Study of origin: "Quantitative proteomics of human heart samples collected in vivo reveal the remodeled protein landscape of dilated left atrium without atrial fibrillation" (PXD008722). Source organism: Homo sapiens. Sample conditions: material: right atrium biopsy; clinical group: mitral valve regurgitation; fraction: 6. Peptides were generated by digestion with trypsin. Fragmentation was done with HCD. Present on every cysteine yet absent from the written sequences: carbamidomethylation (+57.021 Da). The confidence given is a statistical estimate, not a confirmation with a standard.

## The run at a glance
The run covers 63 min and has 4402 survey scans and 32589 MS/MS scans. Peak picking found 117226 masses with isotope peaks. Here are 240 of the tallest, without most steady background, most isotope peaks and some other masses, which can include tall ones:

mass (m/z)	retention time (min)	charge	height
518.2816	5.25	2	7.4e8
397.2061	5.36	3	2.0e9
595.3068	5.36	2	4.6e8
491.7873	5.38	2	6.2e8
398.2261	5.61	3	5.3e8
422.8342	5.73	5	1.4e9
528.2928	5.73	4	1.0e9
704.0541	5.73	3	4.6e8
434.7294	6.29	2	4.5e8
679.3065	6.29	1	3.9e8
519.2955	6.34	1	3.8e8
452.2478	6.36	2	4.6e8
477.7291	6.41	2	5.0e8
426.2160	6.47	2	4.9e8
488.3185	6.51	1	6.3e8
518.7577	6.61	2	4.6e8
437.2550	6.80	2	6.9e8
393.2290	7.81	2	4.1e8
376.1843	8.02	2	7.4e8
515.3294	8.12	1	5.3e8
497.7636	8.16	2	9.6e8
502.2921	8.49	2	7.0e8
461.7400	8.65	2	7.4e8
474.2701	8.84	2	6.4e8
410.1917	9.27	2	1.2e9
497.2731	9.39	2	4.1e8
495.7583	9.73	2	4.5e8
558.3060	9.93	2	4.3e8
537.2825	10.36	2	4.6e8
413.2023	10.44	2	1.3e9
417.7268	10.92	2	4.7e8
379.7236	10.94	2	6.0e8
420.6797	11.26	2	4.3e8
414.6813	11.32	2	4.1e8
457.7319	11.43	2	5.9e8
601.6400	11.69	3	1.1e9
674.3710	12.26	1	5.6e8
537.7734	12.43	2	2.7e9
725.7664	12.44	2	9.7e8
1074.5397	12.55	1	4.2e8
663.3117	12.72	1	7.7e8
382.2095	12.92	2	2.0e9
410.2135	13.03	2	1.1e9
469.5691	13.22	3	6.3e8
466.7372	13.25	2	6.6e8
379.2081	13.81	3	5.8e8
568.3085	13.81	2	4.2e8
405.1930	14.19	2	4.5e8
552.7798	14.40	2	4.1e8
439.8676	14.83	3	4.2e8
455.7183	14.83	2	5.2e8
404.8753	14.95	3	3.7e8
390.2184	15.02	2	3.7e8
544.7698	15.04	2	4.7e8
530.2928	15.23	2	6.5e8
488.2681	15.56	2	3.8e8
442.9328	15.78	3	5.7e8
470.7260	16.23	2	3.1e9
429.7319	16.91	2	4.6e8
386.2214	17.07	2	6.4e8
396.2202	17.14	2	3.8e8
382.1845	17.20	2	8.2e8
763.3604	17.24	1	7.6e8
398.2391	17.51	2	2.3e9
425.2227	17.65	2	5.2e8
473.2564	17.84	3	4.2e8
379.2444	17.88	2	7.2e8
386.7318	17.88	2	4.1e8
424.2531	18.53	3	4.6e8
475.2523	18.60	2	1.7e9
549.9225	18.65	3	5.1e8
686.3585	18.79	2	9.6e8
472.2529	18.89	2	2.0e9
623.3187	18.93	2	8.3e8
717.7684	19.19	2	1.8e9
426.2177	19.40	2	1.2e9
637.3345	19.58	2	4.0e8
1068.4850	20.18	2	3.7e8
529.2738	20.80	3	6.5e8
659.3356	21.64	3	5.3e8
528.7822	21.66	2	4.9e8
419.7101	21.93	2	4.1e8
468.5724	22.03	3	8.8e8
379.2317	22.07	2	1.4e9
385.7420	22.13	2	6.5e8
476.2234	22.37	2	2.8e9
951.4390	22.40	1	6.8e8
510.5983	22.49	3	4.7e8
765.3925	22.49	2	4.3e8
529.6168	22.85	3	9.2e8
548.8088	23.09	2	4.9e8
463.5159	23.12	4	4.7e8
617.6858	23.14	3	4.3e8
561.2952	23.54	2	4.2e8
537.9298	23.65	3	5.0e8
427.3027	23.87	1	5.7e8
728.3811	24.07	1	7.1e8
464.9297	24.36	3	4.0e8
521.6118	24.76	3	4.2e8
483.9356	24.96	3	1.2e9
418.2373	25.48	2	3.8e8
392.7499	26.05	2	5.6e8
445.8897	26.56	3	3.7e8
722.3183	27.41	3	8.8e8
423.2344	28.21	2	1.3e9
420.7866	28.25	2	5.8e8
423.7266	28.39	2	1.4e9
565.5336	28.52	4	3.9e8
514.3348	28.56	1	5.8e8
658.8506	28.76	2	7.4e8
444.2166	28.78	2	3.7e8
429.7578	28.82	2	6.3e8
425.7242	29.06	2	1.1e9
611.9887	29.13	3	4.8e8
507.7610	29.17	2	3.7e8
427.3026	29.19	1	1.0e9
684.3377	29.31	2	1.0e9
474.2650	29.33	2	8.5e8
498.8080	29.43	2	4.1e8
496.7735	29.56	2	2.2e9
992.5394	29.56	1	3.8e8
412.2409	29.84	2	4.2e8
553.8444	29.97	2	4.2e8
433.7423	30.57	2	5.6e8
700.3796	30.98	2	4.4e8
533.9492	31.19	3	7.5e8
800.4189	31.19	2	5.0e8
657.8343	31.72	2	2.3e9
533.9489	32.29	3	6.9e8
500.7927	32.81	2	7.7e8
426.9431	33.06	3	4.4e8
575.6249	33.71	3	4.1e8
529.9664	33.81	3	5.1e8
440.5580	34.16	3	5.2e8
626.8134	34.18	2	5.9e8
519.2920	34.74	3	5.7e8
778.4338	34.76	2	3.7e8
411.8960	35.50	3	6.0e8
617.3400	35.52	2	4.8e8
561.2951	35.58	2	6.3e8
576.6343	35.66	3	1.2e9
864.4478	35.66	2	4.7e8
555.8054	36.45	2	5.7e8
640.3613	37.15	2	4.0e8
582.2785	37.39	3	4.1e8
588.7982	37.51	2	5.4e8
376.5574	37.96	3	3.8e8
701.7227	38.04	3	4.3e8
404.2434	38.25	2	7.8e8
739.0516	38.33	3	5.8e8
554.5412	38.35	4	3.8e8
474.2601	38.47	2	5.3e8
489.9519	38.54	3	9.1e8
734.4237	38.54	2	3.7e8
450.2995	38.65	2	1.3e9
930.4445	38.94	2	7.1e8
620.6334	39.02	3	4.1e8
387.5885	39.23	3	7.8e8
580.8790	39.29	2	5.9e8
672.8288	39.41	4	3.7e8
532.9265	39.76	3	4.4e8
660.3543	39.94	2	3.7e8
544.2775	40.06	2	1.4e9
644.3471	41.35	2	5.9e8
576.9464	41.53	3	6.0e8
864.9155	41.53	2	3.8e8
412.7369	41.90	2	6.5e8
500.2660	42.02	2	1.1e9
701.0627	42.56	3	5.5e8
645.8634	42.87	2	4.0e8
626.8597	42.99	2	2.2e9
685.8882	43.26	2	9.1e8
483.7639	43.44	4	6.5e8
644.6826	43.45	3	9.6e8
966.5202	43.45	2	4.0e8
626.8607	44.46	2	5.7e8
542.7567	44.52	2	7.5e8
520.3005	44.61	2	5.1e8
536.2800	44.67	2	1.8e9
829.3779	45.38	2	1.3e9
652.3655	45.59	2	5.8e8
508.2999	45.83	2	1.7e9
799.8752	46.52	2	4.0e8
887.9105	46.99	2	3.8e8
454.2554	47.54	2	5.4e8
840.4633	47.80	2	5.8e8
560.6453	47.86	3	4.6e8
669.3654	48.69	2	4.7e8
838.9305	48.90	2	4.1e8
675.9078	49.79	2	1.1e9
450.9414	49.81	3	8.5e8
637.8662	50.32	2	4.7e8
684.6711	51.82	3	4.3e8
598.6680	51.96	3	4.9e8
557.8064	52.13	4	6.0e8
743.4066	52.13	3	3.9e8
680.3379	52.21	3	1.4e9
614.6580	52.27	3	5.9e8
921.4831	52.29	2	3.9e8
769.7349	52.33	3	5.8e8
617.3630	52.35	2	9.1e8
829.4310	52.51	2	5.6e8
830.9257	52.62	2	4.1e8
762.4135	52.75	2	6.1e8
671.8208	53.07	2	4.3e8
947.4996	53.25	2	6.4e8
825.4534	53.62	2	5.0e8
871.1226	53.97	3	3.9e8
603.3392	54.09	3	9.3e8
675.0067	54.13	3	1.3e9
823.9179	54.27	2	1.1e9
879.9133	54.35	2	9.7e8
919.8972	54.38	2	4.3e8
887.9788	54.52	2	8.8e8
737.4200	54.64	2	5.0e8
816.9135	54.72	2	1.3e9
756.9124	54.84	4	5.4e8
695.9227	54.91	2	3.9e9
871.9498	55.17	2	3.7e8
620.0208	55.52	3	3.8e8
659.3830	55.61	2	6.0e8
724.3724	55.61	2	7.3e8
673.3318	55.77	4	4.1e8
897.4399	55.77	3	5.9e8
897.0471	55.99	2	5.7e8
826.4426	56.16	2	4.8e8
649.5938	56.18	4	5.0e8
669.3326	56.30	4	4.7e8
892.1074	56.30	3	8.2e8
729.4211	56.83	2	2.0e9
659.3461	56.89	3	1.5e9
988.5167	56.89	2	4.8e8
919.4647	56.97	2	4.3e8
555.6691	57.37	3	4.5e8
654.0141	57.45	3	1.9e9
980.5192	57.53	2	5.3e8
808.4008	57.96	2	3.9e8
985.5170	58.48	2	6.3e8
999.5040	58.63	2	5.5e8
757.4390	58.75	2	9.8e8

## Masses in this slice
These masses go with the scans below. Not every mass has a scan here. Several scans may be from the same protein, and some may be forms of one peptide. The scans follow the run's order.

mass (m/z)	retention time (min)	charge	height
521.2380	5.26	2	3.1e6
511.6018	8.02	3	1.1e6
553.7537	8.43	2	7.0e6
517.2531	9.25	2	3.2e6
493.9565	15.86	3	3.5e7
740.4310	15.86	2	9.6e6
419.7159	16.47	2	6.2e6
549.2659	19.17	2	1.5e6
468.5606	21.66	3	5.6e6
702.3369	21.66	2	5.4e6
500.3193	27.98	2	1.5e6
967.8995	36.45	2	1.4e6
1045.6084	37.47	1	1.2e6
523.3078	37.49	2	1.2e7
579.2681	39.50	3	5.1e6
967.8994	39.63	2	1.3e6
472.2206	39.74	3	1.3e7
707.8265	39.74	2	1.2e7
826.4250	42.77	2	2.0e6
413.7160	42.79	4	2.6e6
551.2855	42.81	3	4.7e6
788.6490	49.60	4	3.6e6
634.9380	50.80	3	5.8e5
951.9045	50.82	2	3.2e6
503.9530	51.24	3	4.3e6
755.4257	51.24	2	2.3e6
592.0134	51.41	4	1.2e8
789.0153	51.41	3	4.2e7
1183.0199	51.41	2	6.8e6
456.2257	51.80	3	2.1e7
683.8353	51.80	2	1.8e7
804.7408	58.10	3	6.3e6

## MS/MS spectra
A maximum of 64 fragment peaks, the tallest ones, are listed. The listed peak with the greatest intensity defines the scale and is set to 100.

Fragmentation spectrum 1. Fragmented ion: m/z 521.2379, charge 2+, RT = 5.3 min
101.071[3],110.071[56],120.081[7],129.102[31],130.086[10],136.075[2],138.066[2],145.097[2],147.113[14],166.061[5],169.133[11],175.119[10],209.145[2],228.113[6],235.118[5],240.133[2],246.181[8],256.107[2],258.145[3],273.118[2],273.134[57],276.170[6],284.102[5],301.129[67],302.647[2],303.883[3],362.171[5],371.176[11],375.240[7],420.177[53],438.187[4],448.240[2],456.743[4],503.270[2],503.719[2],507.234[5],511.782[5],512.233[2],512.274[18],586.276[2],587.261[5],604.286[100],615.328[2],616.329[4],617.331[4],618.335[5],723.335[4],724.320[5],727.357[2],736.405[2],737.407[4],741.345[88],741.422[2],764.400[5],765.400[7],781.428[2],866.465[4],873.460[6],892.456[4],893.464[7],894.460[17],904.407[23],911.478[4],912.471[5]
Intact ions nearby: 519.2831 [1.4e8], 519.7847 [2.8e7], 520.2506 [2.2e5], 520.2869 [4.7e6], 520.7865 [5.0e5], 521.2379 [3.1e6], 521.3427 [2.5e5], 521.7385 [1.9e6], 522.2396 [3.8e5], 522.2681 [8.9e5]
Proposed peptides:
- HYHPTCAR [secure, 99%]
From: Actin-binding LIM protein 3 (ABLIM3, O94929)
Fragment assignments:
* 110.071 = Imm-H
* 136.075 = Imm-Y
* 175.119 = y1
* 235.118 = int. HP
* 273.134 = a2
* 301.129 = b2
* 302.647 = y5^2
* 362.171 = y6-18^2
* 371.176 = y6^2
* 420.177 = b3-18
* 438.187 = b3
* 507.234 = y4
* 512.233 = precursor-18^2
* 586.276 = y5-18
* 587.261 = y5-17
* 604.286 = y5
* 723.335 = y6-18
* 724.320 = y6-17
* 741.345 = y6
* 904.407 = y7

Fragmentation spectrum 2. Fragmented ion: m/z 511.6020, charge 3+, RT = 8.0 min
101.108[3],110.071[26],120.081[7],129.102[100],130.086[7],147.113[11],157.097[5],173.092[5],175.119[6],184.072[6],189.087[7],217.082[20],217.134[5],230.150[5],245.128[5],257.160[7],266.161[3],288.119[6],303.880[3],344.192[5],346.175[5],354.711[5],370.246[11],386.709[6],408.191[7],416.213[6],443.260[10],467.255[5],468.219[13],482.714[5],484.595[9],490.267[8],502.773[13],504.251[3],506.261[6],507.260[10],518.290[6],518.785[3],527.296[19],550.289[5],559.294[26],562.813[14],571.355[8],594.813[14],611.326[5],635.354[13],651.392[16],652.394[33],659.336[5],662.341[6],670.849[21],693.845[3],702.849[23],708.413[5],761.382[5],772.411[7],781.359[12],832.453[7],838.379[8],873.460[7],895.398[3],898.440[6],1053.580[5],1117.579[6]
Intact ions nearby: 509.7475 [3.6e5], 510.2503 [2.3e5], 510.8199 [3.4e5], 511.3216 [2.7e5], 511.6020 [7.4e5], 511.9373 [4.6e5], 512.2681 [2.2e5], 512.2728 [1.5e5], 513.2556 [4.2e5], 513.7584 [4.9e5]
Proposed peptides:
- KSEAPFTHKVNM(+15.99)K [secure, 99%]
From: Nexilin (NEXN, Q0ZGT2)
Fragment assignments:
* 101.108 = a1
* 110.071 = Imm-H
* 120.081 = Imm-F
* 129.102 = y1-18
* 130.086 = y1-17
* 147.113 = y1
* 173.092 = b3^2
* 230.150 = y2-64
* 288.119 = int. SEA
* 344.192 = y3-64
* 346.175 = int. PFT
* 354.711 = y6-64^2
* 386.709 = y6^2
* 408.191 = y3
* 416.213 = b4
* 443.260 = y4-64
* 490.267 = precursor-64^3
* 507.260 = y4
* 527.296 = y9-64^2
* 550.289 = y9-18^2
* 559.294 = y9^2
* 562.813 = y10-64^2
* 571.355 = y5-64
* 594.813 = y10^2
* 611.326 = b11-18^2
* 635.354 = y5
* 659.336 = y11^2
* 670.849 = y12-64^2
* 693.845 = b12^2
* 702.849 = y12^2
* 708.413 = y6-64
* 761.382 = b7
* 772.411 = y6
* 873.460 = y7
* 898.440 = b8
* 1053.580 = y9-64
* 1117.579 = y9

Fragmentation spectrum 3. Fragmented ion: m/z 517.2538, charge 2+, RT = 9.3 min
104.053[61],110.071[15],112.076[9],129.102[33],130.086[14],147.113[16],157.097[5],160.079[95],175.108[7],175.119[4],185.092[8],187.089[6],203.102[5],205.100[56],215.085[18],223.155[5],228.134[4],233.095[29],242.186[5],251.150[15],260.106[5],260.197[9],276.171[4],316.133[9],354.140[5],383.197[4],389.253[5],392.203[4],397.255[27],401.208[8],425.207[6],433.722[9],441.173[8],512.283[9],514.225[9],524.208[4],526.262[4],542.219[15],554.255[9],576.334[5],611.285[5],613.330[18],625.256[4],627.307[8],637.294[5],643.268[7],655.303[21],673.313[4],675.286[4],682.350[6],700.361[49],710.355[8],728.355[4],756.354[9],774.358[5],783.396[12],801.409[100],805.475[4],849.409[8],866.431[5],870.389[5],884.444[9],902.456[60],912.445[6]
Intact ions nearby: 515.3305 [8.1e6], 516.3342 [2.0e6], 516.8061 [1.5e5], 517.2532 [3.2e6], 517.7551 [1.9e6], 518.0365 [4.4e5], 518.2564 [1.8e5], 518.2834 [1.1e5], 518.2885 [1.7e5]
Proposed peptides:
- MTTSTDHLK [secure, 99%]
From: Integrin alpha-1 (ITGA1, P56199)
Fragment assignments:
* 104.053 = Imm-M
* 110.071 = Imm-H
* 129.102 = y1-18
* 130.086 = y1-17
* 147.113 = y1
* 175.108 = int. TT-28
* 185.092 = int. TT-18
* 203.102 = int. TT
* 205.100 = a2
* 215.085 = b2-18
* 223.155 = int. HL-28
* 233.095 = b2
* 242.186 = y2-18
* 251.150 = int. HL
* 260.197 = y2
* 316.133 = b3-18
* 354.140 = int. TDH
* 392.203 = y7-18^2
* 397.255 = y3
* 401.208 = y7^2
* 441.173 = int. STDH
* 512.283 = y4
* 613.330 = y5
* 682.350 = y6-18
* 700.361 = y6
* 783.396 = y7-18
* 801.409 = y7
* 884.444 = y8-18
* 902.456 = y8

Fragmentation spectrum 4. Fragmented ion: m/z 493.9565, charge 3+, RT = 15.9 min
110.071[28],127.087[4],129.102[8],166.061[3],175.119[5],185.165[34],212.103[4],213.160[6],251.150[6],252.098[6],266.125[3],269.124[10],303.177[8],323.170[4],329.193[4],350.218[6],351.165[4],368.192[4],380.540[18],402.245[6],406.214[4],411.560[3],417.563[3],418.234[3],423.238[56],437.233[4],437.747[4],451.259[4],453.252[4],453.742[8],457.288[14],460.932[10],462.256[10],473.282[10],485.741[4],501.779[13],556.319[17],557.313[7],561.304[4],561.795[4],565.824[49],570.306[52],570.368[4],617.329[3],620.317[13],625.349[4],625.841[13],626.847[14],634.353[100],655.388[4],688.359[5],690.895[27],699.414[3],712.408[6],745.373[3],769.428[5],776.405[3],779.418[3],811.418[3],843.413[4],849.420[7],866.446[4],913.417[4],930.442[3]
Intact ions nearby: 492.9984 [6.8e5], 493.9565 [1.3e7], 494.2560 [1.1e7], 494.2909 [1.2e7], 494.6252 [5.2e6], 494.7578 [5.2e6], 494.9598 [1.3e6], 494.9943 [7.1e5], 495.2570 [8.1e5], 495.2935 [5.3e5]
Proposed peptides:
- VLHQFRELPGRK [secure, 99%]
From: NADH dehydrogenase [ubiquinone] 1 alpha subcomplex subunit 10, mitochondrial (NDUFA10, O95299)
Fragment assignments:
* 110.071 = Imm-H
* 129.102 = y1-18
* 185.165 = a2
* 213.160 = b2
* 251.150 = int. LH
* 266.125 = int. HQ
* 350.218 = b3
* 423.238 = y10^3
* 457.288 = y4
* 460.932 = y11^3
* 557.313 = y9-17^2
* 565.824 = y9^2
* 570.368 = y5
* 625.349 = b5
* 625.841 = y10-17^2
* 634.353 = y10^2
* 690.895 = y11^2
* 699.414 = y6

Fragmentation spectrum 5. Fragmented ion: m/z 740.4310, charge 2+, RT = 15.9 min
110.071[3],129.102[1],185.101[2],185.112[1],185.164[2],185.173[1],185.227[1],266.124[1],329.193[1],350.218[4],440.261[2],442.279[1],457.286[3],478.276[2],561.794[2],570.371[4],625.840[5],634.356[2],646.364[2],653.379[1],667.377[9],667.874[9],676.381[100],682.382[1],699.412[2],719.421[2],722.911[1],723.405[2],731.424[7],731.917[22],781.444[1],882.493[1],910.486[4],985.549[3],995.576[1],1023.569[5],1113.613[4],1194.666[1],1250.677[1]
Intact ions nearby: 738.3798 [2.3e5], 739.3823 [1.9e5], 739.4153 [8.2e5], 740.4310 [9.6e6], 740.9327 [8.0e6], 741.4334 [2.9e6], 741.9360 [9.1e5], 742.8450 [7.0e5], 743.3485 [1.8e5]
Same neutral mass as scan 4, in a different charge state and at about the same time. Recurring here: scan 4's b3, y4, y5, y6 and y10^2.
Proposed peptides:
- VLHQFRELPGRK [secure, 99%]
From: NADH dehydrogenase [ubiquinone] 1 alpha subcomplex subunit 10, mitochondrial (NDUFA10, O95299)
Fragment assignments:
* 110.071 = Imm-H
* 129.102 = y1-18
* 185.164 = a2
* 350.218 = b3
* 440.261 = y4-17
* 457.286 = y4
* 478.276 = b4
* 570.371 = y5
* 625.840 = y10-17^2
* 634.356 = y10^2
* 667.377 = b11^2
* 667.874 = b11^2 13C
* 682.382 = y6-17
* 699.412 = y6
* 731.424 = precursor-18^2
* 731.917 = precursor-17^2
* 781.444 = b6
* 882.493 = a7
* 910.486 = b7
* 985.549 = y8-17
* 995.576 = a8
* 1023.569 = b8
* 1113.613 = y9-17
* 1250.677 = y10-17

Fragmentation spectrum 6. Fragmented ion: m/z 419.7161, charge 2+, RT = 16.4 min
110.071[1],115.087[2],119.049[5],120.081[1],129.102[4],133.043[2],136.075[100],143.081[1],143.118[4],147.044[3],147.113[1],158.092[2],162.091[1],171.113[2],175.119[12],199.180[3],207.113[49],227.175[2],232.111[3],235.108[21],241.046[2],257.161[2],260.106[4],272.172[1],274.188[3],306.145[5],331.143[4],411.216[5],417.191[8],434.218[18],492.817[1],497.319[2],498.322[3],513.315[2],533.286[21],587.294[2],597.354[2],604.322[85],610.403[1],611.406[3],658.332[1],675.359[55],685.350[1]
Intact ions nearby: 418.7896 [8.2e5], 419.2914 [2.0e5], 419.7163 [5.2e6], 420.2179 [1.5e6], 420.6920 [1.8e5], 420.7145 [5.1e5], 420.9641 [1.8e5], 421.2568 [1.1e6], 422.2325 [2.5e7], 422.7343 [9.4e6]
Proposed peptides:
- YAAVCVR [secure, 99%]
From: Transport and Golgi organization protein 2 homolog (TANGO2, Q6ICL3)
Fragment assignments:
* 115.087 = int. AA-28
* 133.043 = Imm-C(cam)
* 136.075 = Imm-Y
* 143.081 = int. AA
* 143.118 = int. AV-28
* 158.092 = y1-17
* 171.113 = int. AV
* 175.119 = y1
* 207.113 = a2
* 232.111 = int. VC-28
* 235.108 = b2
* 257.161 = y2-17
* 260.106 = int. VC
* 274.188 = y2
* 306.145 = b3
* 331.143 = int. AVC
* 417.191 = y3-17
* 434.218 = y3
* 533.286 = y4
* 587.294 = y5-17
* 604.322 = y5
* 658.332 = y6-17
* 675.359 = y6

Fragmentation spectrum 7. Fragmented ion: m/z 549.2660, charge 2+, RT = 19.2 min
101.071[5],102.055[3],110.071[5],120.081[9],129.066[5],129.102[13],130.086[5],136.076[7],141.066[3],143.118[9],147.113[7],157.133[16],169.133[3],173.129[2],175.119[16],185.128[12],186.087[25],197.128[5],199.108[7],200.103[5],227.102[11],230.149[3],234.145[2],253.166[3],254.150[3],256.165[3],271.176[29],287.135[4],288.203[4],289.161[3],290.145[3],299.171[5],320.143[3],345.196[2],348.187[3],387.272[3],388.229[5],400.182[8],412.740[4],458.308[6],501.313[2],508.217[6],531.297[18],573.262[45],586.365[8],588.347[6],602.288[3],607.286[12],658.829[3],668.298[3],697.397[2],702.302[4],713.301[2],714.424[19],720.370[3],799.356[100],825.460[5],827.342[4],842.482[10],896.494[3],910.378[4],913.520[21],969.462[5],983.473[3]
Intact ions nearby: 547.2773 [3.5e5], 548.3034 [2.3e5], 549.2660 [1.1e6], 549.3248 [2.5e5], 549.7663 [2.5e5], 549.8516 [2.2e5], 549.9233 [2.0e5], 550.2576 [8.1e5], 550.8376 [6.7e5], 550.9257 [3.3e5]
Proposed peptides:
- GAGLPEPGEDR [secure, 99%]
From: Coiled-coil domain-containing protein 9B (CCDC9B, Q6ZUT6)
Fragment assignments:
* 101.071 = a2
* 102.055 = Imm-E
* 129.066 = b2
* 175.119 = y1
* 186.087 = b3
* 199.108 = int. PE-28
* 227.102 = int. PE
* 271.176 = a4
* 287.135 = y5^2
* 290.145 = y2
* 299.171 = b4
* 400.182 = y7^2
* 573.262 = y5
* 702.302 = y6
* 799.356 = y7
* 969.462 = y9
Apparently also in the isolation window: FNAHGDANTIVCNSK/3 at m/z 549.92, with y1 147.113, y2 234.145, y3 348.187, y4 508.217, y5 607.286, b7 713.301, y6 720.370, b8 827.342

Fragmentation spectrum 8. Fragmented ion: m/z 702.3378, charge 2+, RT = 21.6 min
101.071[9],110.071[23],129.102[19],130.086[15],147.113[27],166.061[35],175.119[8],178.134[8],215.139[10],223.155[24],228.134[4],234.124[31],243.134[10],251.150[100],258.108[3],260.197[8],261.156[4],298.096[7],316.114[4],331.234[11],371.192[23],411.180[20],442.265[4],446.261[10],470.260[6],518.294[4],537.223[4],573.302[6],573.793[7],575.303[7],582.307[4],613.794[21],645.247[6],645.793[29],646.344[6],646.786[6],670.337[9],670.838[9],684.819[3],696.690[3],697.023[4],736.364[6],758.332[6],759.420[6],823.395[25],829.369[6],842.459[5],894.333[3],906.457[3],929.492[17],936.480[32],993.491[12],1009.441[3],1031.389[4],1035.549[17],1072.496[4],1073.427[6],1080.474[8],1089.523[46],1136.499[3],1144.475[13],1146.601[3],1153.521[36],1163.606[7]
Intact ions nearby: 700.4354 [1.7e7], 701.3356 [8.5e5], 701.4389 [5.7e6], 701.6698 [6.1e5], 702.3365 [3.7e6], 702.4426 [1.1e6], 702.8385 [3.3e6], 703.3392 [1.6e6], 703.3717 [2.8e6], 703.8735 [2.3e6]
Proposed peptides:
- LHCSM(+15.99)LAEDAIK [secure, 99%]
From: Iron-sulfur cluster assembly enzyme ISCU (ISCU, Q9H1K1)
Fragment assignments:
* 110.071 = Imm-H
* 129.102 = y1-18
* 130.086 = y1-17
* 147.113 = y1
* 223.155 = a2
* 251.150 = b2
* 260.197 = y2
* 298.096 = int. HC
* 316.114 = int. AED
* 331.234 = y3
* 411.180 = b3
* 446.261 = y4
* 537.223 = b9^2
* 575.303 = y5
* 613.794 = y11-64^2
* 645.247 = b5
* 645.793 = y11^2
* 646.344 = y6
* 670.337 = precursor-64^2
* 670.838 = precursor-64^2 13C
* 758.332 = b6
* 759.420 = y7
* 829.369 = b7
* 842.459 = y8-64
* 906.457 = y8
* 929.492 = y9-64
* 993.491 = y9
* 1009.441 = b9-64
* 1080.474 = b10-64
* 1089.523 = y10-64
* 1136.499 = y10-17
* 1144.475 = b10
* 1153.521 = y10

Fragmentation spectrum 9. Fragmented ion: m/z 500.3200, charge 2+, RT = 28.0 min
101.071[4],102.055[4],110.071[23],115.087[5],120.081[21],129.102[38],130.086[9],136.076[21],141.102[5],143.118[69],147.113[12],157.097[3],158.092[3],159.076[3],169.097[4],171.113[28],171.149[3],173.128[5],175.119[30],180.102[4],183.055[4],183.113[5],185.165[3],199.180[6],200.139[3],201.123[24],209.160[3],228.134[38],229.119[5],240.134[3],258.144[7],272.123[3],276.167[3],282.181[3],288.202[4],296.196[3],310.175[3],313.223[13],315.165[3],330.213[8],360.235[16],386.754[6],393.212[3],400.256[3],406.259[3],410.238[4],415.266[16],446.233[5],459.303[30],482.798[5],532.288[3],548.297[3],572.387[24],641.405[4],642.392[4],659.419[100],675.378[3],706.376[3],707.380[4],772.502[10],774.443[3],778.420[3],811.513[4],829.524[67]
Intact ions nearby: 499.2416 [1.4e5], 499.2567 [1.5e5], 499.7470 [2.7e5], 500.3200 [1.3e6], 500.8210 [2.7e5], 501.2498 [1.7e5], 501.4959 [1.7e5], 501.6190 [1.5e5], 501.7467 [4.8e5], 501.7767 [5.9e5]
Proposed peptides:
- GLGLSIVGKR [secure, 99%]
From: InaD-like protein (PATJ, Q8NI35) (or a close relative)
Fragment assignments:
* 129.102 = int. VG-28
* 143.118 = a2
* 157.097 = int. VG
* 158.092 = y1-17
* 171.113 = b2
* 173.128 = int. LS-28
* 175.119 = y1
* 183.113 = int. LS-18
* 200.139 = a3
* 201.123 = int. LS
* 228.134 = b3
* 240.134 = int. GLS-18
* 258.144 = int. GLS
* 330.213 = y6^2
* 360.235 = y3
* 386.754 = y7^2
* 406.259 = y8-18^2
* 410.238 = b5-18
* 415.266 = y8^2
* 459.303 = y4
* 572.387 = y5
* 641.405 = y6-18
* 642.392 = y6-17
* 659.419 = y6
* 772.502 = y7
* 811.513 = y8-18
* 829.524 = y8

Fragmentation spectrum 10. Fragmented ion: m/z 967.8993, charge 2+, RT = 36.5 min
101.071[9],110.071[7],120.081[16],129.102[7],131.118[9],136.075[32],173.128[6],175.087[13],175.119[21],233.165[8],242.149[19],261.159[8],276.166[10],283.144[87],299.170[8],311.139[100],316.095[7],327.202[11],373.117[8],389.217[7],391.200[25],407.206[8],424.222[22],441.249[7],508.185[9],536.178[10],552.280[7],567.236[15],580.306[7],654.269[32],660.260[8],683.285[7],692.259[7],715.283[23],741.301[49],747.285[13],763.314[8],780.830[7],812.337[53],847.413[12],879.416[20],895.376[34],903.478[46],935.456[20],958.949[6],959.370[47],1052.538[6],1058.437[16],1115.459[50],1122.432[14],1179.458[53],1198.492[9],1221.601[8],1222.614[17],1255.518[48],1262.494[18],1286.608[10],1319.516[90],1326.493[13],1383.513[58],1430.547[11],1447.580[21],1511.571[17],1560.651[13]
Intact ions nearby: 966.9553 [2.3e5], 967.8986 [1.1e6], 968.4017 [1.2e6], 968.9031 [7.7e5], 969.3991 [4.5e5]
Proposed peptides:
- YFLQGM(+15.99)GYM(+15.99)ASSCMTR [secure, 99%]
From: Protein NDRG2 (NDRG2, Q9UN36)
Fragment assignments:
* 101.071 = Imm-Q
* 120.081 = Imm-F
* 136.075 = Imm-Y
* 175.119 = y1
* 233.165 = int. FL-28
* 242.149 = int. LQ
* 261.159 = int. FL
* 276.166 = y2
* 283.144 = a2
* 299.170 = int. LQG
* 311.139 = b2
* 389.217 = int. FLQ
* 407.206 = y3
* 424.222 = b3
* 552.280 = b4
* 567.236 = y4
* 654.269 = y5
* 660.260 = y12-64^2
* 692.259 = y12^2
* 741.301 = y6
* 747.285 = y13-18^2
* 812.337 = y7
* 895.376 = y8-64
* 959.370 = y8
* 1058.437 = y9-64
* 1115.459 = y10-64
* 1122.432 = y9
* 1179.458 = y10
* 1262.494 = y11-64
* 1319.516 = y12-64
* 1326.493 = y11
* 1383.513 = y12
* 1447.580 = y13-64
* 1511.571 = y13
* 1560.651 = y14-64

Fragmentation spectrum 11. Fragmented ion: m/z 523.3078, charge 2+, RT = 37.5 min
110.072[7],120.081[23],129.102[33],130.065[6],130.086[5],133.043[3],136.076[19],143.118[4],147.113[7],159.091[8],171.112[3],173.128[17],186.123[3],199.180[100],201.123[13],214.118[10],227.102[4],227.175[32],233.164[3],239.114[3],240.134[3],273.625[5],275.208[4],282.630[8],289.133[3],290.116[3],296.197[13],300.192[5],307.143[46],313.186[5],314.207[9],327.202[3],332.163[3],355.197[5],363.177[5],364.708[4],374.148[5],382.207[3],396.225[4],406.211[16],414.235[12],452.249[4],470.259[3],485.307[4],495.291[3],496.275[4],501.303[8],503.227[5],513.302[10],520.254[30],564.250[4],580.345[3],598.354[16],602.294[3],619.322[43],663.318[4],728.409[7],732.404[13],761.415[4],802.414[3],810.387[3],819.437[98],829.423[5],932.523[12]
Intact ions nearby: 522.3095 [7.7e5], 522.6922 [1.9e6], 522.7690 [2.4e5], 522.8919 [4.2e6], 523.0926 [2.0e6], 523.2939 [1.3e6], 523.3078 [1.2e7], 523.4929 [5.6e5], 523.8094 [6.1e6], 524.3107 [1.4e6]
Proposed peptides:
- LLSIVNVCK [secure, 99%]
From: Exocyst complex component 1 (EXOC1, Q9NV70)
Fragment assignments:
* 129.102 = y1-18
* 130.086 = y1-17
* 133.043 = Imm-C(cam)
* 147.113 = y1
* 173.128 = int. LS-28
* 186.123 = int. VN-28
* 199.180 = a2
* 201.123 = int. LS
* 214.118 = int. VN
* 227.175 = b2
* 289.133 = y2-18
* 290.116 = y2-17
* 296.197 = b3-18
* 300.192 = int. SIV
* 307.143 = y2
* 313.186 = int. VNV
* 314.207 = b3
* 327.202 = int. IVN
* 374.148 = int. NVC
* 406.211 = y3
* 414.235 = int. SIVN
* 503.227 = y4-17
* 520.254 = y4
* 602.294 = y5-17
* 619.322 = y5
* 732.404 = y6
* 802.414 = y7-17
* 819.437 = y7
* 932.523 = y8

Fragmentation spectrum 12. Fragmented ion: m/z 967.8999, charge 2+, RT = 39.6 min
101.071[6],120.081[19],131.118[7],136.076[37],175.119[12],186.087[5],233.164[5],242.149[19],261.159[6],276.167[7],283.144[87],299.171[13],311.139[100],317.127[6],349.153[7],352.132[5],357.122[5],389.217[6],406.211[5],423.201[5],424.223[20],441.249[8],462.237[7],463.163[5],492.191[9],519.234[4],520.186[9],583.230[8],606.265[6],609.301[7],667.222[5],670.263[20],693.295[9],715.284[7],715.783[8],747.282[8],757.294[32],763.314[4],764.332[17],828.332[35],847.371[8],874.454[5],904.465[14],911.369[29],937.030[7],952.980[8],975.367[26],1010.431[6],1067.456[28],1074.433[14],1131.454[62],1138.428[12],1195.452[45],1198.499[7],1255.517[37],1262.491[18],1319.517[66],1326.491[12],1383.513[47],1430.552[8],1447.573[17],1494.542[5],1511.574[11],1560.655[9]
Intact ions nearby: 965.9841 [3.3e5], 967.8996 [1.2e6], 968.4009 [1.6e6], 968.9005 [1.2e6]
The same precursor as scan 10, but 3 min later. A modification may sit on another residue here, which would move the fragments between the two sites. Shared peaks include scan 10's b2, b3, y1, y2, y11, y12 and y13.
Proposed peptides:
- YFLQGMGYM(+15.99)ASSCM(+15.99)TR [secure, 99%]
From: Protein NDRG2 (NDRG2, Q9UN36)
Fragment assignments:
* 101.071 = Imm-Q
* 120.081 = Imm-F
* 136.076 = Imm-Y
* 175.119 = y1
* 186.087 = int. QG
* 233.164 = int. FL-28
* 242.149 = int. LQ
* 261.159 = int. FL
* 276.167 = y2
* 283.144 = a2
* 299.171 = int. LQG
* 311.139 = b2
* 317.127 = int. QGM
* 352.132 = int. MGY
* 389.217 = int. FLQ
* 406.211 = b3-18
* 423.201 = y3
* 424.223 = b3
* 519.234 = y4-64
* 583.230 = y4
* 606.265 = y5-64
* 609.301 = b5
* 670.263 = y5
* 693.295 = y6-64
* 747.282 = y13-18^2
* 757.294 = y6
* 764.332 = y7-64
* 828.332 = y7
* 911.369 = y8-64
* 975.367 = y8
* 1074.433 = y9-64
* 1131.454 = y10-64
* 1138.428 = y9
* 1195.452 = y10
* 1262.491 = y11-64
* 1319.517 = y12-64
* 1326.491 = y11
* 1383.513 = y12
* 1447.573 = y13-64
* 1494.542 = y13-17
* 1511.574 = y13
* 1560.655 = y14-64

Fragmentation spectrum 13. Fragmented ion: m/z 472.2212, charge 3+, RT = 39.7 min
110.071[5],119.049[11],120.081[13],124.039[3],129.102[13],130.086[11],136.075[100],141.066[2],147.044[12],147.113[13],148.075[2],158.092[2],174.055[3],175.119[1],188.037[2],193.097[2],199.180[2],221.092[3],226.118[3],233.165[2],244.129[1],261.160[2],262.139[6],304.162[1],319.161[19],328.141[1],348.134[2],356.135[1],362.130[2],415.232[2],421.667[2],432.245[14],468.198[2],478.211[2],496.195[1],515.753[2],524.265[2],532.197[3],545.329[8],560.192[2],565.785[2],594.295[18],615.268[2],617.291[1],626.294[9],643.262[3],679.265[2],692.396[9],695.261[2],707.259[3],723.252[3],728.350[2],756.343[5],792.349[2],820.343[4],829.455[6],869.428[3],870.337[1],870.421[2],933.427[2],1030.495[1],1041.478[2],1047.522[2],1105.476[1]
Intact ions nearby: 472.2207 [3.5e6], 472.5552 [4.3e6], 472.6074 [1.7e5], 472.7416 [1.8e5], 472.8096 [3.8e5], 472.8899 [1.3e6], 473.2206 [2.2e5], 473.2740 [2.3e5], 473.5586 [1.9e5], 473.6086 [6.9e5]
Proposed peptides:
- YGM(+15.99)W(+31.99)HFLLGDK [probable, 90%]
From: NADH dehydrogenase [ubiquinone] 1 alpha subcomplex subunit 10, mitochondrial (NDUFA10, O95299)
Fragment assignments:
* 110.071 = Imm-H
* 120.081 = Imm-F
* 129.102 = y1-18
* 130.086 = y1-17
* 136.075 = Imm-Y
* 147.113 = y1
* 193.097 = a2
* 221.092 = b2
* 233.165 = int. FL-28
* 244.129 = y2-18
* 261.160 = int. FL
* 262.139 = y2
* 319.161 = y3
* 328.141 = int. W(+31.99)H-28
* 356.135 = int. W(+31.99)H
* 362.130 = b5^2
* 415.232 = y7^2
* 432.245 = y4
* 515.753 = y8-17^2
* 524.265 = y8^2
* 545.329 = y5
* 560.192 = int. GM(+15.99)W(+31.99)H
* 594.295 = y10-64^2
* 617.291 = y10-18^2
* 626.294 = y10^2
* 692.396 = y6
* 695.261 = a5
* 723.252 = b5
* 829.455 = y7
* 1030.495 = y8-17
* 1047.522 = y8

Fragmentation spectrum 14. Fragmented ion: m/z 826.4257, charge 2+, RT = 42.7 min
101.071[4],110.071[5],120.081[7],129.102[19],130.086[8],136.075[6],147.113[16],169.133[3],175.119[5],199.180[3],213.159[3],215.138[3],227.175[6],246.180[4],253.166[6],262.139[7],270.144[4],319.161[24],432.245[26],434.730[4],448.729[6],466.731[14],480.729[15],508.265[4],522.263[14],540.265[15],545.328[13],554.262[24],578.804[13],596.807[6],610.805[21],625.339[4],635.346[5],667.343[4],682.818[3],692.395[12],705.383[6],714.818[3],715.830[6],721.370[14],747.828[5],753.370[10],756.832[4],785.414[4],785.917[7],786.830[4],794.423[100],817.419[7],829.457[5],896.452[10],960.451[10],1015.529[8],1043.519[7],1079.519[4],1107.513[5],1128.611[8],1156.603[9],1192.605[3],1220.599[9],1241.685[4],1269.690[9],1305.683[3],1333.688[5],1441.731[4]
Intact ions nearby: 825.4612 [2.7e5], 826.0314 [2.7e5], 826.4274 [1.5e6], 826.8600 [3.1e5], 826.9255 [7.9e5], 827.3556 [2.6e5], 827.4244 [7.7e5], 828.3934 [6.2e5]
Relative to scan 13, the neutral mass is about 237.20 Da heavier. Recurring here: scan 13's y1, y2, y3, y4, y5, y6 and y7. Moved by the same mass, divided by the ion's charge: scan 13's b5 to 960.451 (b7 here), b5^2 to 480.729 (b7^2 here).
Proposed peptides:
- LRYGM(+15.99)WHFLLGDK [secure, 99%]
From: NADH dehydrogenase [ubiquinone] 1 alpha subcomplex subunit 10, mitochondrial (NDUFA10, O95299)
Fragment assignments:
* 110.071 = Imm-H
* 120.081 = Imm-F
* 129.102 = y1-18
* 130.086 = y1-17
* 136.075 = Imm-Y
* 147.113 = y1
* 199.180 = int. LL-28
* 227.175 = int. LL
* 253.166 = b2-17
* 262.139 = y2
* 319.161 = y3
* 432.245 = y4
* 480.729 = b7^2
* 508.265 = y8^2
* 545.328 = y5
* 554.262 = b8^2
* 610.805 = b9^2
* 667.343 = b10^2
* 692.395 = y6
* 753.370 = b12^2
* 794.423 = precursor-64^2
* 817.419 = precursor-18^2
* 829.457 = y7
* 896.452 = b7-64
* 960.451 = b7
* 1015.529 = y8
* 1043.519 = b8-64
* 1079.519 = a8
* 1107.513 = b8
* 1156.603 = b9-64
* 1192.605 = a9
* 1220.599 = b9
* 1269.690 = b10-64
* 1305.683 = a10
* 1333.688 = b10
* 1441.731 = b12-64

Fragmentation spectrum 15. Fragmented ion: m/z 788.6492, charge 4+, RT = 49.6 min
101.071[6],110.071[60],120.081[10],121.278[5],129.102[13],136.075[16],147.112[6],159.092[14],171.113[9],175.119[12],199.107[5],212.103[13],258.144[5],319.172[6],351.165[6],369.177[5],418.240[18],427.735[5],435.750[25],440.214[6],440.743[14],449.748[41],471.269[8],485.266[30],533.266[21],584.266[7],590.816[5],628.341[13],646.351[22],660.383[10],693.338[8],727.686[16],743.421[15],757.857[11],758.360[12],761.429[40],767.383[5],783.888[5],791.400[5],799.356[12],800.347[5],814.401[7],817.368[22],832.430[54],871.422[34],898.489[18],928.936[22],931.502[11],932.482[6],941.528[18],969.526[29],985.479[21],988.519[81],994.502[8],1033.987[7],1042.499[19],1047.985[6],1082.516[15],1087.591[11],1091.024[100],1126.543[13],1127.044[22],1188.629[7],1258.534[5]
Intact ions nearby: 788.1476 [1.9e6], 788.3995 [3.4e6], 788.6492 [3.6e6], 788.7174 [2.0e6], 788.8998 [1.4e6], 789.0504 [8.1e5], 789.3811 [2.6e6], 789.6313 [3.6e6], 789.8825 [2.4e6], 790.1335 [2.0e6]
Proposed peptides:
- YRNIITHAPNLDNIELYWNSYNNRR picked at isotope +2 [secure, 99%]
From: Protein NDRG2 (NDRG2, Q9UN36)
Fragment assignments:
* 110.071 = Imm-H
* 136.075 = Imm-Y
* 159.092 = Imm-W
* 175.119 = y1
* 212.103 = int. PN
* 440.214 = int. PNLD
* 440.743 = b7-18^2
* 449.748 = b7^2
* 485.266 = b8^2
* 590.816 = b10^2
* 660.383 = b5
* 693.338 = y10^2
* 727.686 = y17^3
* 743.421 = b6-18
* 757.857 = y11^2
* 758.360 = y11^2 13C
* 761.429 = b6
* 783.888 = precursor-17^4
* 814.401 = y12^2
* 871.422 = y13^2
* 898.489 = b7
* 928.936 = y14^2
* 941.528 = a8
* 969.526 = b8
* 985.479 = y15^2
* 1033.987 = y16-17^2
* 1042.499 = y16^2
* 1082.516 = y17-17^2
* 1091.024 = y17^2
* 1126.543 = y18^2
* 1127.044 = y18^2 13C

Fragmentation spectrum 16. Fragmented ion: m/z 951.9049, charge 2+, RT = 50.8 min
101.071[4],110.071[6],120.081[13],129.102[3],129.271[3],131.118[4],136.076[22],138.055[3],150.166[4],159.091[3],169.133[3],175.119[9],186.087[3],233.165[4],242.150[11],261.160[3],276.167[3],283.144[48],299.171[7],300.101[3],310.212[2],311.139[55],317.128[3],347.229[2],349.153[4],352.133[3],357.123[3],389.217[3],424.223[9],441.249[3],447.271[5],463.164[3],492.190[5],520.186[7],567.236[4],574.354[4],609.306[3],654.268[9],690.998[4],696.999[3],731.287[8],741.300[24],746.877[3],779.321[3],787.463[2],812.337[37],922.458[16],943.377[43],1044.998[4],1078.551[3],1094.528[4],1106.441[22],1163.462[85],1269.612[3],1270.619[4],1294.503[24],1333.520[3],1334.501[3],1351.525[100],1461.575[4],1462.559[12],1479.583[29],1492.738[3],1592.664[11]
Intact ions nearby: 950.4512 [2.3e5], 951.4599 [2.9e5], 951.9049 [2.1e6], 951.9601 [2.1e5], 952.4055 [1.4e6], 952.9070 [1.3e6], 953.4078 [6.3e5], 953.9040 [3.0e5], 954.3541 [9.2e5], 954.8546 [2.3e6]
Compared with scan 10, the neutral mass is about 31.99 Da lighter. Recurring here: scan 10's b2, b3, y1, y2, y4, y5, y6 and y7. Shifted by that mass: scan 10's y11 to 1294.503, y12 to 1351.525, y13 to 1479.583.
Proposed peptides:
- YFLQGMGYMASSCMTR [secure, 99%]
From: Protein NDRG2 (NDRG2, Q9UN36)
Fragment assignments:
* 101.071 = Imm-Q
* 120.081 = Imm-F
* 136.076 = Imm-Y
* 175.119 = y1
* 186.087 = int. QG
* 233.165 = int. FL-28
* 242.150 = int. LQ
* 261.160 = int. FL
* 276.167 = y2
* 283.144 = a2
* 299.171 = int. LQG
* 311.139 = b2
* 317.128 = int. QGM
* 352.133 = int. MGY
* 389.217 = int. FLQ
* 424.223 = b3
* 567.236 = y4
* 609.306 = b5
* 654.268 = y5
* 731.287 = y13-18^2
* 741.300 = y6
* 812.337 = y7
* 943.377 = y8
* 1106.441 = y9
* 1163.462 = y10
* 1294.503 = y11
* 1333.520 = y12-18
* 1334.501 = y12-17
* 1351.525 = y12
* 1461.575 = y13-18
* 1462.559 = y13-17
* 1479.583 = y13
* 1592.664 = y14

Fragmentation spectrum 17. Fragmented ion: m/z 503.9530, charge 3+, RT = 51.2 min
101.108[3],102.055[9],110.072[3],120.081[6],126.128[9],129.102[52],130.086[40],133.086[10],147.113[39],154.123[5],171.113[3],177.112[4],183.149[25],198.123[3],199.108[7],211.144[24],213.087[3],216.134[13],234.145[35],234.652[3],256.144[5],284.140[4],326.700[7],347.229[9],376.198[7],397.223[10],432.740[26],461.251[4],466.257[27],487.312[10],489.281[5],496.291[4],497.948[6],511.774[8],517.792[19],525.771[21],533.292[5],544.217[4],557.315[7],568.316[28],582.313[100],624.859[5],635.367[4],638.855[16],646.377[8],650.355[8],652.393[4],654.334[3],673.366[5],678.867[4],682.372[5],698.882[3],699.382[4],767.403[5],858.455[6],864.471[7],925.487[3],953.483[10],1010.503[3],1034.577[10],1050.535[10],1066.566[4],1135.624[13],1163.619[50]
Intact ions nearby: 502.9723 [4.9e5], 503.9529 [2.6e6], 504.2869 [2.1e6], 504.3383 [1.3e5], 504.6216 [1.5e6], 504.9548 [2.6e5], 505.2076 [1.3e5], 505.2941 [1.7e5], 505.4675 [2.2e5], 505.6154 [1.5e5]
Proposed peptides:
- IFIFNQTGIEAKK picked at isotope +1 [probable, 85%]
- something else [outside chance, 15%]
From: Thioredoxin domain-containing protein 15 (TXNDC15, Q96J42)
Fragment assignments:
* 101.108 = Imm-K
* 102.055 = Imm-E
* 120.081 = Imm-F
* 129.102 = y1-18
* 130.086 = y1-17
* 147.113 = y1
* 497.948 = precursor-17^3
* 568.316 = y10^2
* 624.859 = y11^2
* 635.367 = b5
* 673.366 = b12-17^2
* 864.471 = b7
* 1034.577 = b9
* 1135.624 = y10
* 1163.619 = b10

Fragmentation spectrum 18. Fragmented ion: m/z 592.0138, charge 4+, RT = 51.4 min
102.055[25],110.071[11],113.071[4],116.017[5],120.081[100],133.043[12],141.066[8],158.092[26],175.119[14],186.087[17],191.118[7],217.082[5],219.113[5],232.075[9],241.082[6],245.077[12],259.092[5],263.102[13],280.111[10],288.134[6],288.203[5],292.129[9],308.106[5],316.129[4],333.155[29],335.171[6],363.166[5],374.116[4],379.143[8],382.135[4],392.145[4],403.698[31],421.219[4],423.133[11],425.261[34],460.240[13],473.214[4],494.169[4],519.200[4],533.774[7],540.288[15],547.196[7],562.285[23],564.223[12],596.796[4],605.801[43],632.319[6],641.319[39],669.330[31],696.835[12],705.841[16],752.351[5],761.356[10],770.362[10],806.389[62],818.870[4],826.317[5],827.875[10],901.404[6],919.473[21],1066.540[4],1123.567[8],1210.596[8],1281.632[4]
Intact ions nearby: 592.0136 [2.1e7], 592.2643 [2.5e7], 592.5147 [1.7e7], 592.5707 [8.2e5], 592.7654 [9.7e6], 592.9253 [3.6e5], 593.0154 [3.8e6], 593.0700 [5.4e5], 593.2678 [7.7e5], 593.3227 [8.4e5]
Proposed peptides:
- NAFACFDEEASGFIHEDHLR [secure, 99%]
From: Myosin regulatory light polypeptide 9 (MYL9, P24844)
Fragment assignments:
* 102.055 = Imm-E
* 110.071 = Imm-H
* 120.081 = Imm-F
* 133.043 = Imm-C(cam)
* 158.092 = a2
* 175.119 = y1
* 186.087 = b2
* 191.118 = int. AF-28
* 217.082 = int. DE-28
* 219.113 = int. AF
* 232.075 = int. AC
* 241.082 = int. EE-18
* 245.077 = int. DE
* 259.092 = int. EE
* 263.102 = int. FD
* 280.111 = int. CF-28
* 288.203 = y2
* 292.129 = int. SGF
* 308.106 = int. CF
* 316.129 = b3-17
* 333.155 = b3
* 335.171 = y5^2
* 363.166 = int. ASGF
* 374.116 = int. DEE
* 379.143 = int. FAC
* 382.135 = int. HED
* 392.145 = int. FDE
* 403.698 = y6^2
* 423.133 = int. CFD
* 425.261 = y3
* 460.240 = y7^2
* 494.169 = int. ACFD
* 533.774 = y8^2
* 540.288 = y4
* 547.196 = b5-17
* 562.285 = y9^2
* 564.223 = b5
* 596.796 = y10-18^2
* 605.801 = y10^2
* 632.319 = y11-18^2
* 641.319 = y11^2
* 669.330 = y5
* 696.835 = y12-18^2
* 705.841 = y12^2
* 761.356 = y13-18^2
* 770.362 = y13^2
* 806.389 = y6
* 818.870 = y14-18^2
* 826.317 = b7
* 827.875 = y14^2
* 901.404 = y15^2
* 919.473 = y7
* 1066.540 = y8
* 1123.567 = y9
* 1210.596 = y10
* 1281.632 = y11

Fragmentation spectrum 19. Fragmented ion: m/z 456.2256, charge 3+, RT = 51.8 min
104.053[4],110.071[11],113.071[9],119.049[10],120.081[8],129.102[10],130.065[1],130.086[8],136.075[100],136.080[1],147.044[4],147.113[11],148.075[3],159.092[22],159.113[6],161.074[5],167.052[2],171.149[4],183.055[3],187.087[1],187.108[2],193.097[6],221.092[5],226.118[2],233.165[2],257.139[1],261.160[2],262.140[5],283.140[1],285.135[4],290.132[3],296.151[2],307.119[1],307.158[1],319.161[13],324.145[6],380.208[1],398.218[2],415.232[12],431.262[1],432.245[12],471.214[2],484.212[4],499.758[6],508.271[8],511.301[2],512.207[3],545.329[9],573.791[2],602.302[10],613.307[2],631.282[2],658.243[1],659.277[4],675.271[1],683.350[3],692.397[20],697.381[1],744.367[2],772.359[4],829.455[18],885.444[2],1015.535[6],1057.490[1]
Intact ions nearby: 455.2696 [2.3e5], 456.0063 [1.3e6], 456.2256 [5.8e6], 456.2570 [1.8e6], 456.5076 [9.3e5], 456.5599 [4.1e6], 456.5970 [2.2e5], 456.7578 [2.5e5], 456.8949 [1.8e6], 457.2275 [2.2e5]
Compared with scan 13, the neutral mass is about 47.99 Da lighter. Shared peaks include scan 13's y1, y2, y3, y4, y5, y6, y7 and y7^2. Moved by the same mass, divided by the ion's charge: scan 13's b5 to 675.271, y10^2 to 602.302.
Proposed peptides:
- YGMWHFLLGDK [secure, 99%]
From: NADH dehydrogenase [ubiquinone] 1 alpha subcomplex subunit 10, mitochondrial (NDUFA10, O95299)
Fragment assignments:
* 104.053 = Imm-M
* 110.071 = Imm-H
* 120.081 = Imm-F
* 129.102 = y1-18
* 130.086 = y1-17
* 136.075 = Imm-Y
* 147.113 = y1
* 159.092 = Imm-W
* 193.097 = a2
* 221.092 = b2
* 233.165 = int. FL-28
* 257.139 = int. HF-28
* 261.160 = int. FL
* 262.140 = y2
* 285.135 = int. HF
* 296.151 = int. WH-28
* 319.161 = y3
* 324.145 = int. WH
* 398.218 = int. HFL
* 415.232 = y7^2
* 431.262 = int. FLLG
* 432.245 = y4
* 471.214 = int. WHF
* 499.758 = y8-17^2
* 508.271 = y8^2
* 511.301 = int. HFLL
* 512.207 = int. GMWH
* 545.329 = y5
* 573.791 = y9^2
* 602.302 = y10^2
* 675.271 = b5
* 692.397 = y6
* 829.455 = y7
* 1015.535 = y8

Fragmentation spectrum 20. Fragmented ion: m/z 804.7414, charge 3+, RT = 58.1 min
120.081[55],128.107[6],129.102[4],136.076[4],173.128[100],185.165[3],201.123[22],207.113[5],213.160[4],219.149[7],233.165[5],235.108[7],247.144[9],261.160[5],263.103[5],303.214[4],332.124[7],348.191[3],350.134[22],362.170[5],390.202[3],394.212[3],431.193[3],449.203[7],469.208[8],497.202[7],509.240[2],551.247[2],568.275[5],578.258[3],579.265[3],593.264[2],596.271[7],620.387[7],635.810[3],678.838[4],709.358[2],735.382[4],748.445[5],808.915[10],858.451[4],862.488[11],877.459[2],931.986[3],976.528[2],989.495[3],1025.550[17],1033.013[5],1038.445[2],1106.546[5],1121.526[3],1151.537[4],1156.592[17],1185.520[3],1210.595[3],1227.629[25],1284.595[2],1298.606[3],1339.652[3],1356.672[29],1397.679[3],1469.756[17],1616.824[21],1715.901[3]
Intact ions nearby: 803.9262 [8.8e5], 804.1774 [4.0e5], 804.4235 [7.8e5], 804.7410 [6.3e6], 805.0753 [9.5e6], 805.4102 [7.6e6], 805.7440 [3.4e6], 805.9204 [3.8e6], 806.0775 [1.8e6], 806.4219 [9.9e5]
Proposed peptides:
- SIFSDFVFLEAMYNQGFIRK [secure, 99%]
From: NADH dehydrogenase [ubiquinone] 1 alpha subcomplex subunit 10, mitochondrial (NDUFA10, O95299)
Fragment assignments:
* 120.081 = Imm-F
* 129.102 = y1-18
* 136.076 = Imm-Y
* 173.128 = a2
* 201.123 = b2
* 207.113 = int. FS-28
* 219.149 = int. FV-28
* 233.165 = int. IF-28
* 235.108 = int. FS
* 247.144 = int. FV
* 261.160 = int. IF
* 263.103 = int. DF
* 303.214 = y2
* 332.124 = int. EAM
* 348.191 = b3
* 350.134 = int. FSD
* 362.170 = int. DFV
* 390.202 = int. FLE
* 394.212 = int. FVF
* 449.203 = int. SDFV
* 497.202 = int. FSDF
* 509.240 = int. DFVF
* 620.387 = y5
* 678.838 = y11^2
* 735.382 = y12^2
* 748.445 = y6
* 808.915 = y13^2
* 858.451 = y14^2
* 862.488 = y7
* 931.986 = y15^2
* 989.495 = y16^2
* 1025.550 = y8
* 1033.013 = y17^2
* 1106.546 = y18^2
* 1156.592 = y9
* 1210.595 = y10-17
* 1227.629 = y10
* 1339.652 = y11-17
* 1356.672 = y11
* 1469.756 = y12
* 1616.824 = y13
* 1715.901 = y14

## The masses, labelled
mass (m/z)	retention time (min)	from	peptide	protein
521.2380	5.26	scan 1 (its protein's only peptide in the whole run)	HYHPTCAR	ABLIM3 (rests on one peptide)
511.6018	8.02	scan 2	KSEAPFTHKVNM(+15.99)K	NEXN
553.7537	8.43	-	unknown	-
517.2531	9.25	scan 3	MTTSTDHLK	ITGA1
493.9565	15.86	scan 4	VLHQFRELPGRK	NDUFA10
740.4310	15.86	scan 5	VLHQFRELPGRK	NDUFA10
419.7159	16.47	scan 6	YAAVCVR	TANGO2
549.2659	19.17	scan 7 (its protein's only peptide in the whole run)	GAGLPEPGEDR	CCDC9B (rests on one peptide)
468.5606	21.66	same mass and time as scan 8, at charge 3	LHCSM(+15.99)LAEDAIK	ISCU
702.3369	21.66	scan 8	LHCSM(+15.99)LAEDAIK	ISCU
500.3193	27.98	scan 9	GLGLSIVGKR	PATJ (or a close relative)
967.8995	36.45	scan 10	YFLQGM(+15.99)GYM(+15.99)ASSCMTR	NDRG2
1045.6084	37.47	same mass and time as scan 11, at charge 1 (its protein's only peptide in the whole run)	LLSIVNVCK	EXOC1 (rests on one peptide)
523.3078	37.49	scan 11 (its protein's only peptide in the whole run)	LLSIVNVCK	EXOC1 (rests on one peptide)
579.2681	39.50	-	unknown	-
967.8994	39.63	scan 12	YFLQGMGYM(+15.99)ASSCM(+15.99)TR	NDRG2
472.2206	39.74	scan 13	YGM(+15.99)W(+31.99)HFLLGDK	NDUFA10
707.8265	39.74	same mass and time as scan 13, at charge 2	YGM(+15.99)W(+31.99)HFLLGDK	NDUFA10
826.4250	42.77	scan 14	LRYGM(+15.99)WHFLLGDK	NDUFA10
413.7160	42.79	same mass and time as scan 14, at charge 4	LRYGM(+15.99)WHFLLGDK	NDUFA10
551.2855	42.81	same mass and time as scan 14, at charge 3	LRYGM(+15.99)WHFLLGDK	NDUFA10
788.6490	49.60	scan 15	YRNIITHAPNLDNIELYWNSYNNRR picked at isotope +2	NDRG2
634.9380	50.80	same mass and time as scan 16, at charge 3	YFLQGMGYMASSCMTR	NDRG2
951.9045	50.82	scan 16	YFLQGMGYMASSCMTR	NDRG2
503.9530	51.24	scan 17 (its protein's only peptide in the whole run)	IFIFNQTGIEAKK picked at isotope +1	TXNDC15 (rests on one peptide)
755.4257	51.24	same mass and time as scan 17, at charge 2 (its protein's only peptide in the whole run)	IFIFNQTGIEAKK picked at isotope +1	TXNDC15 (rests on one peptide)
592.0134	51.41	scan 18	NAFACFDEEASGFIHEDHLR	MYL9
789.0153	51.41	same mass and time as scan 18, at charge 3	NAFACFDEEASGFIHEDHLR	MYL9
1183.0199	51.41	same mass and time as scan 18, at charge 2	NAFACFDEEASGFIHEDHLR	MYL9
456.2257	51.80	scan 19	YGMWHFLLGDK	NDUFA10
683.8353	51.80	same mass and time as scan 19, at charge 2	YGMWHFLLGDK	NDUFA10
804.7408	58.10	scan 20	SIFSDFVFLEAMYNQGFIRK	NDUFA10

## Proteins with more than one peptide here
- Scans 4, 5, 13, 14, 19 and 20: 4 peptides of NADH dehydrogenase [ubiquinone] 1 alpha subcomplex subunit 10, mitochondrial (NDUFA10, O95299). These scans cover residues 36-48, 162-181 and 327-338 of its 355 residues.
- Scans 10, 12, 15 and 16: 2 peptides of Protein NDRG2 (NDRG2, Q9UN36). These scans cover residues 217-241 and 309-324 of its 371 residues.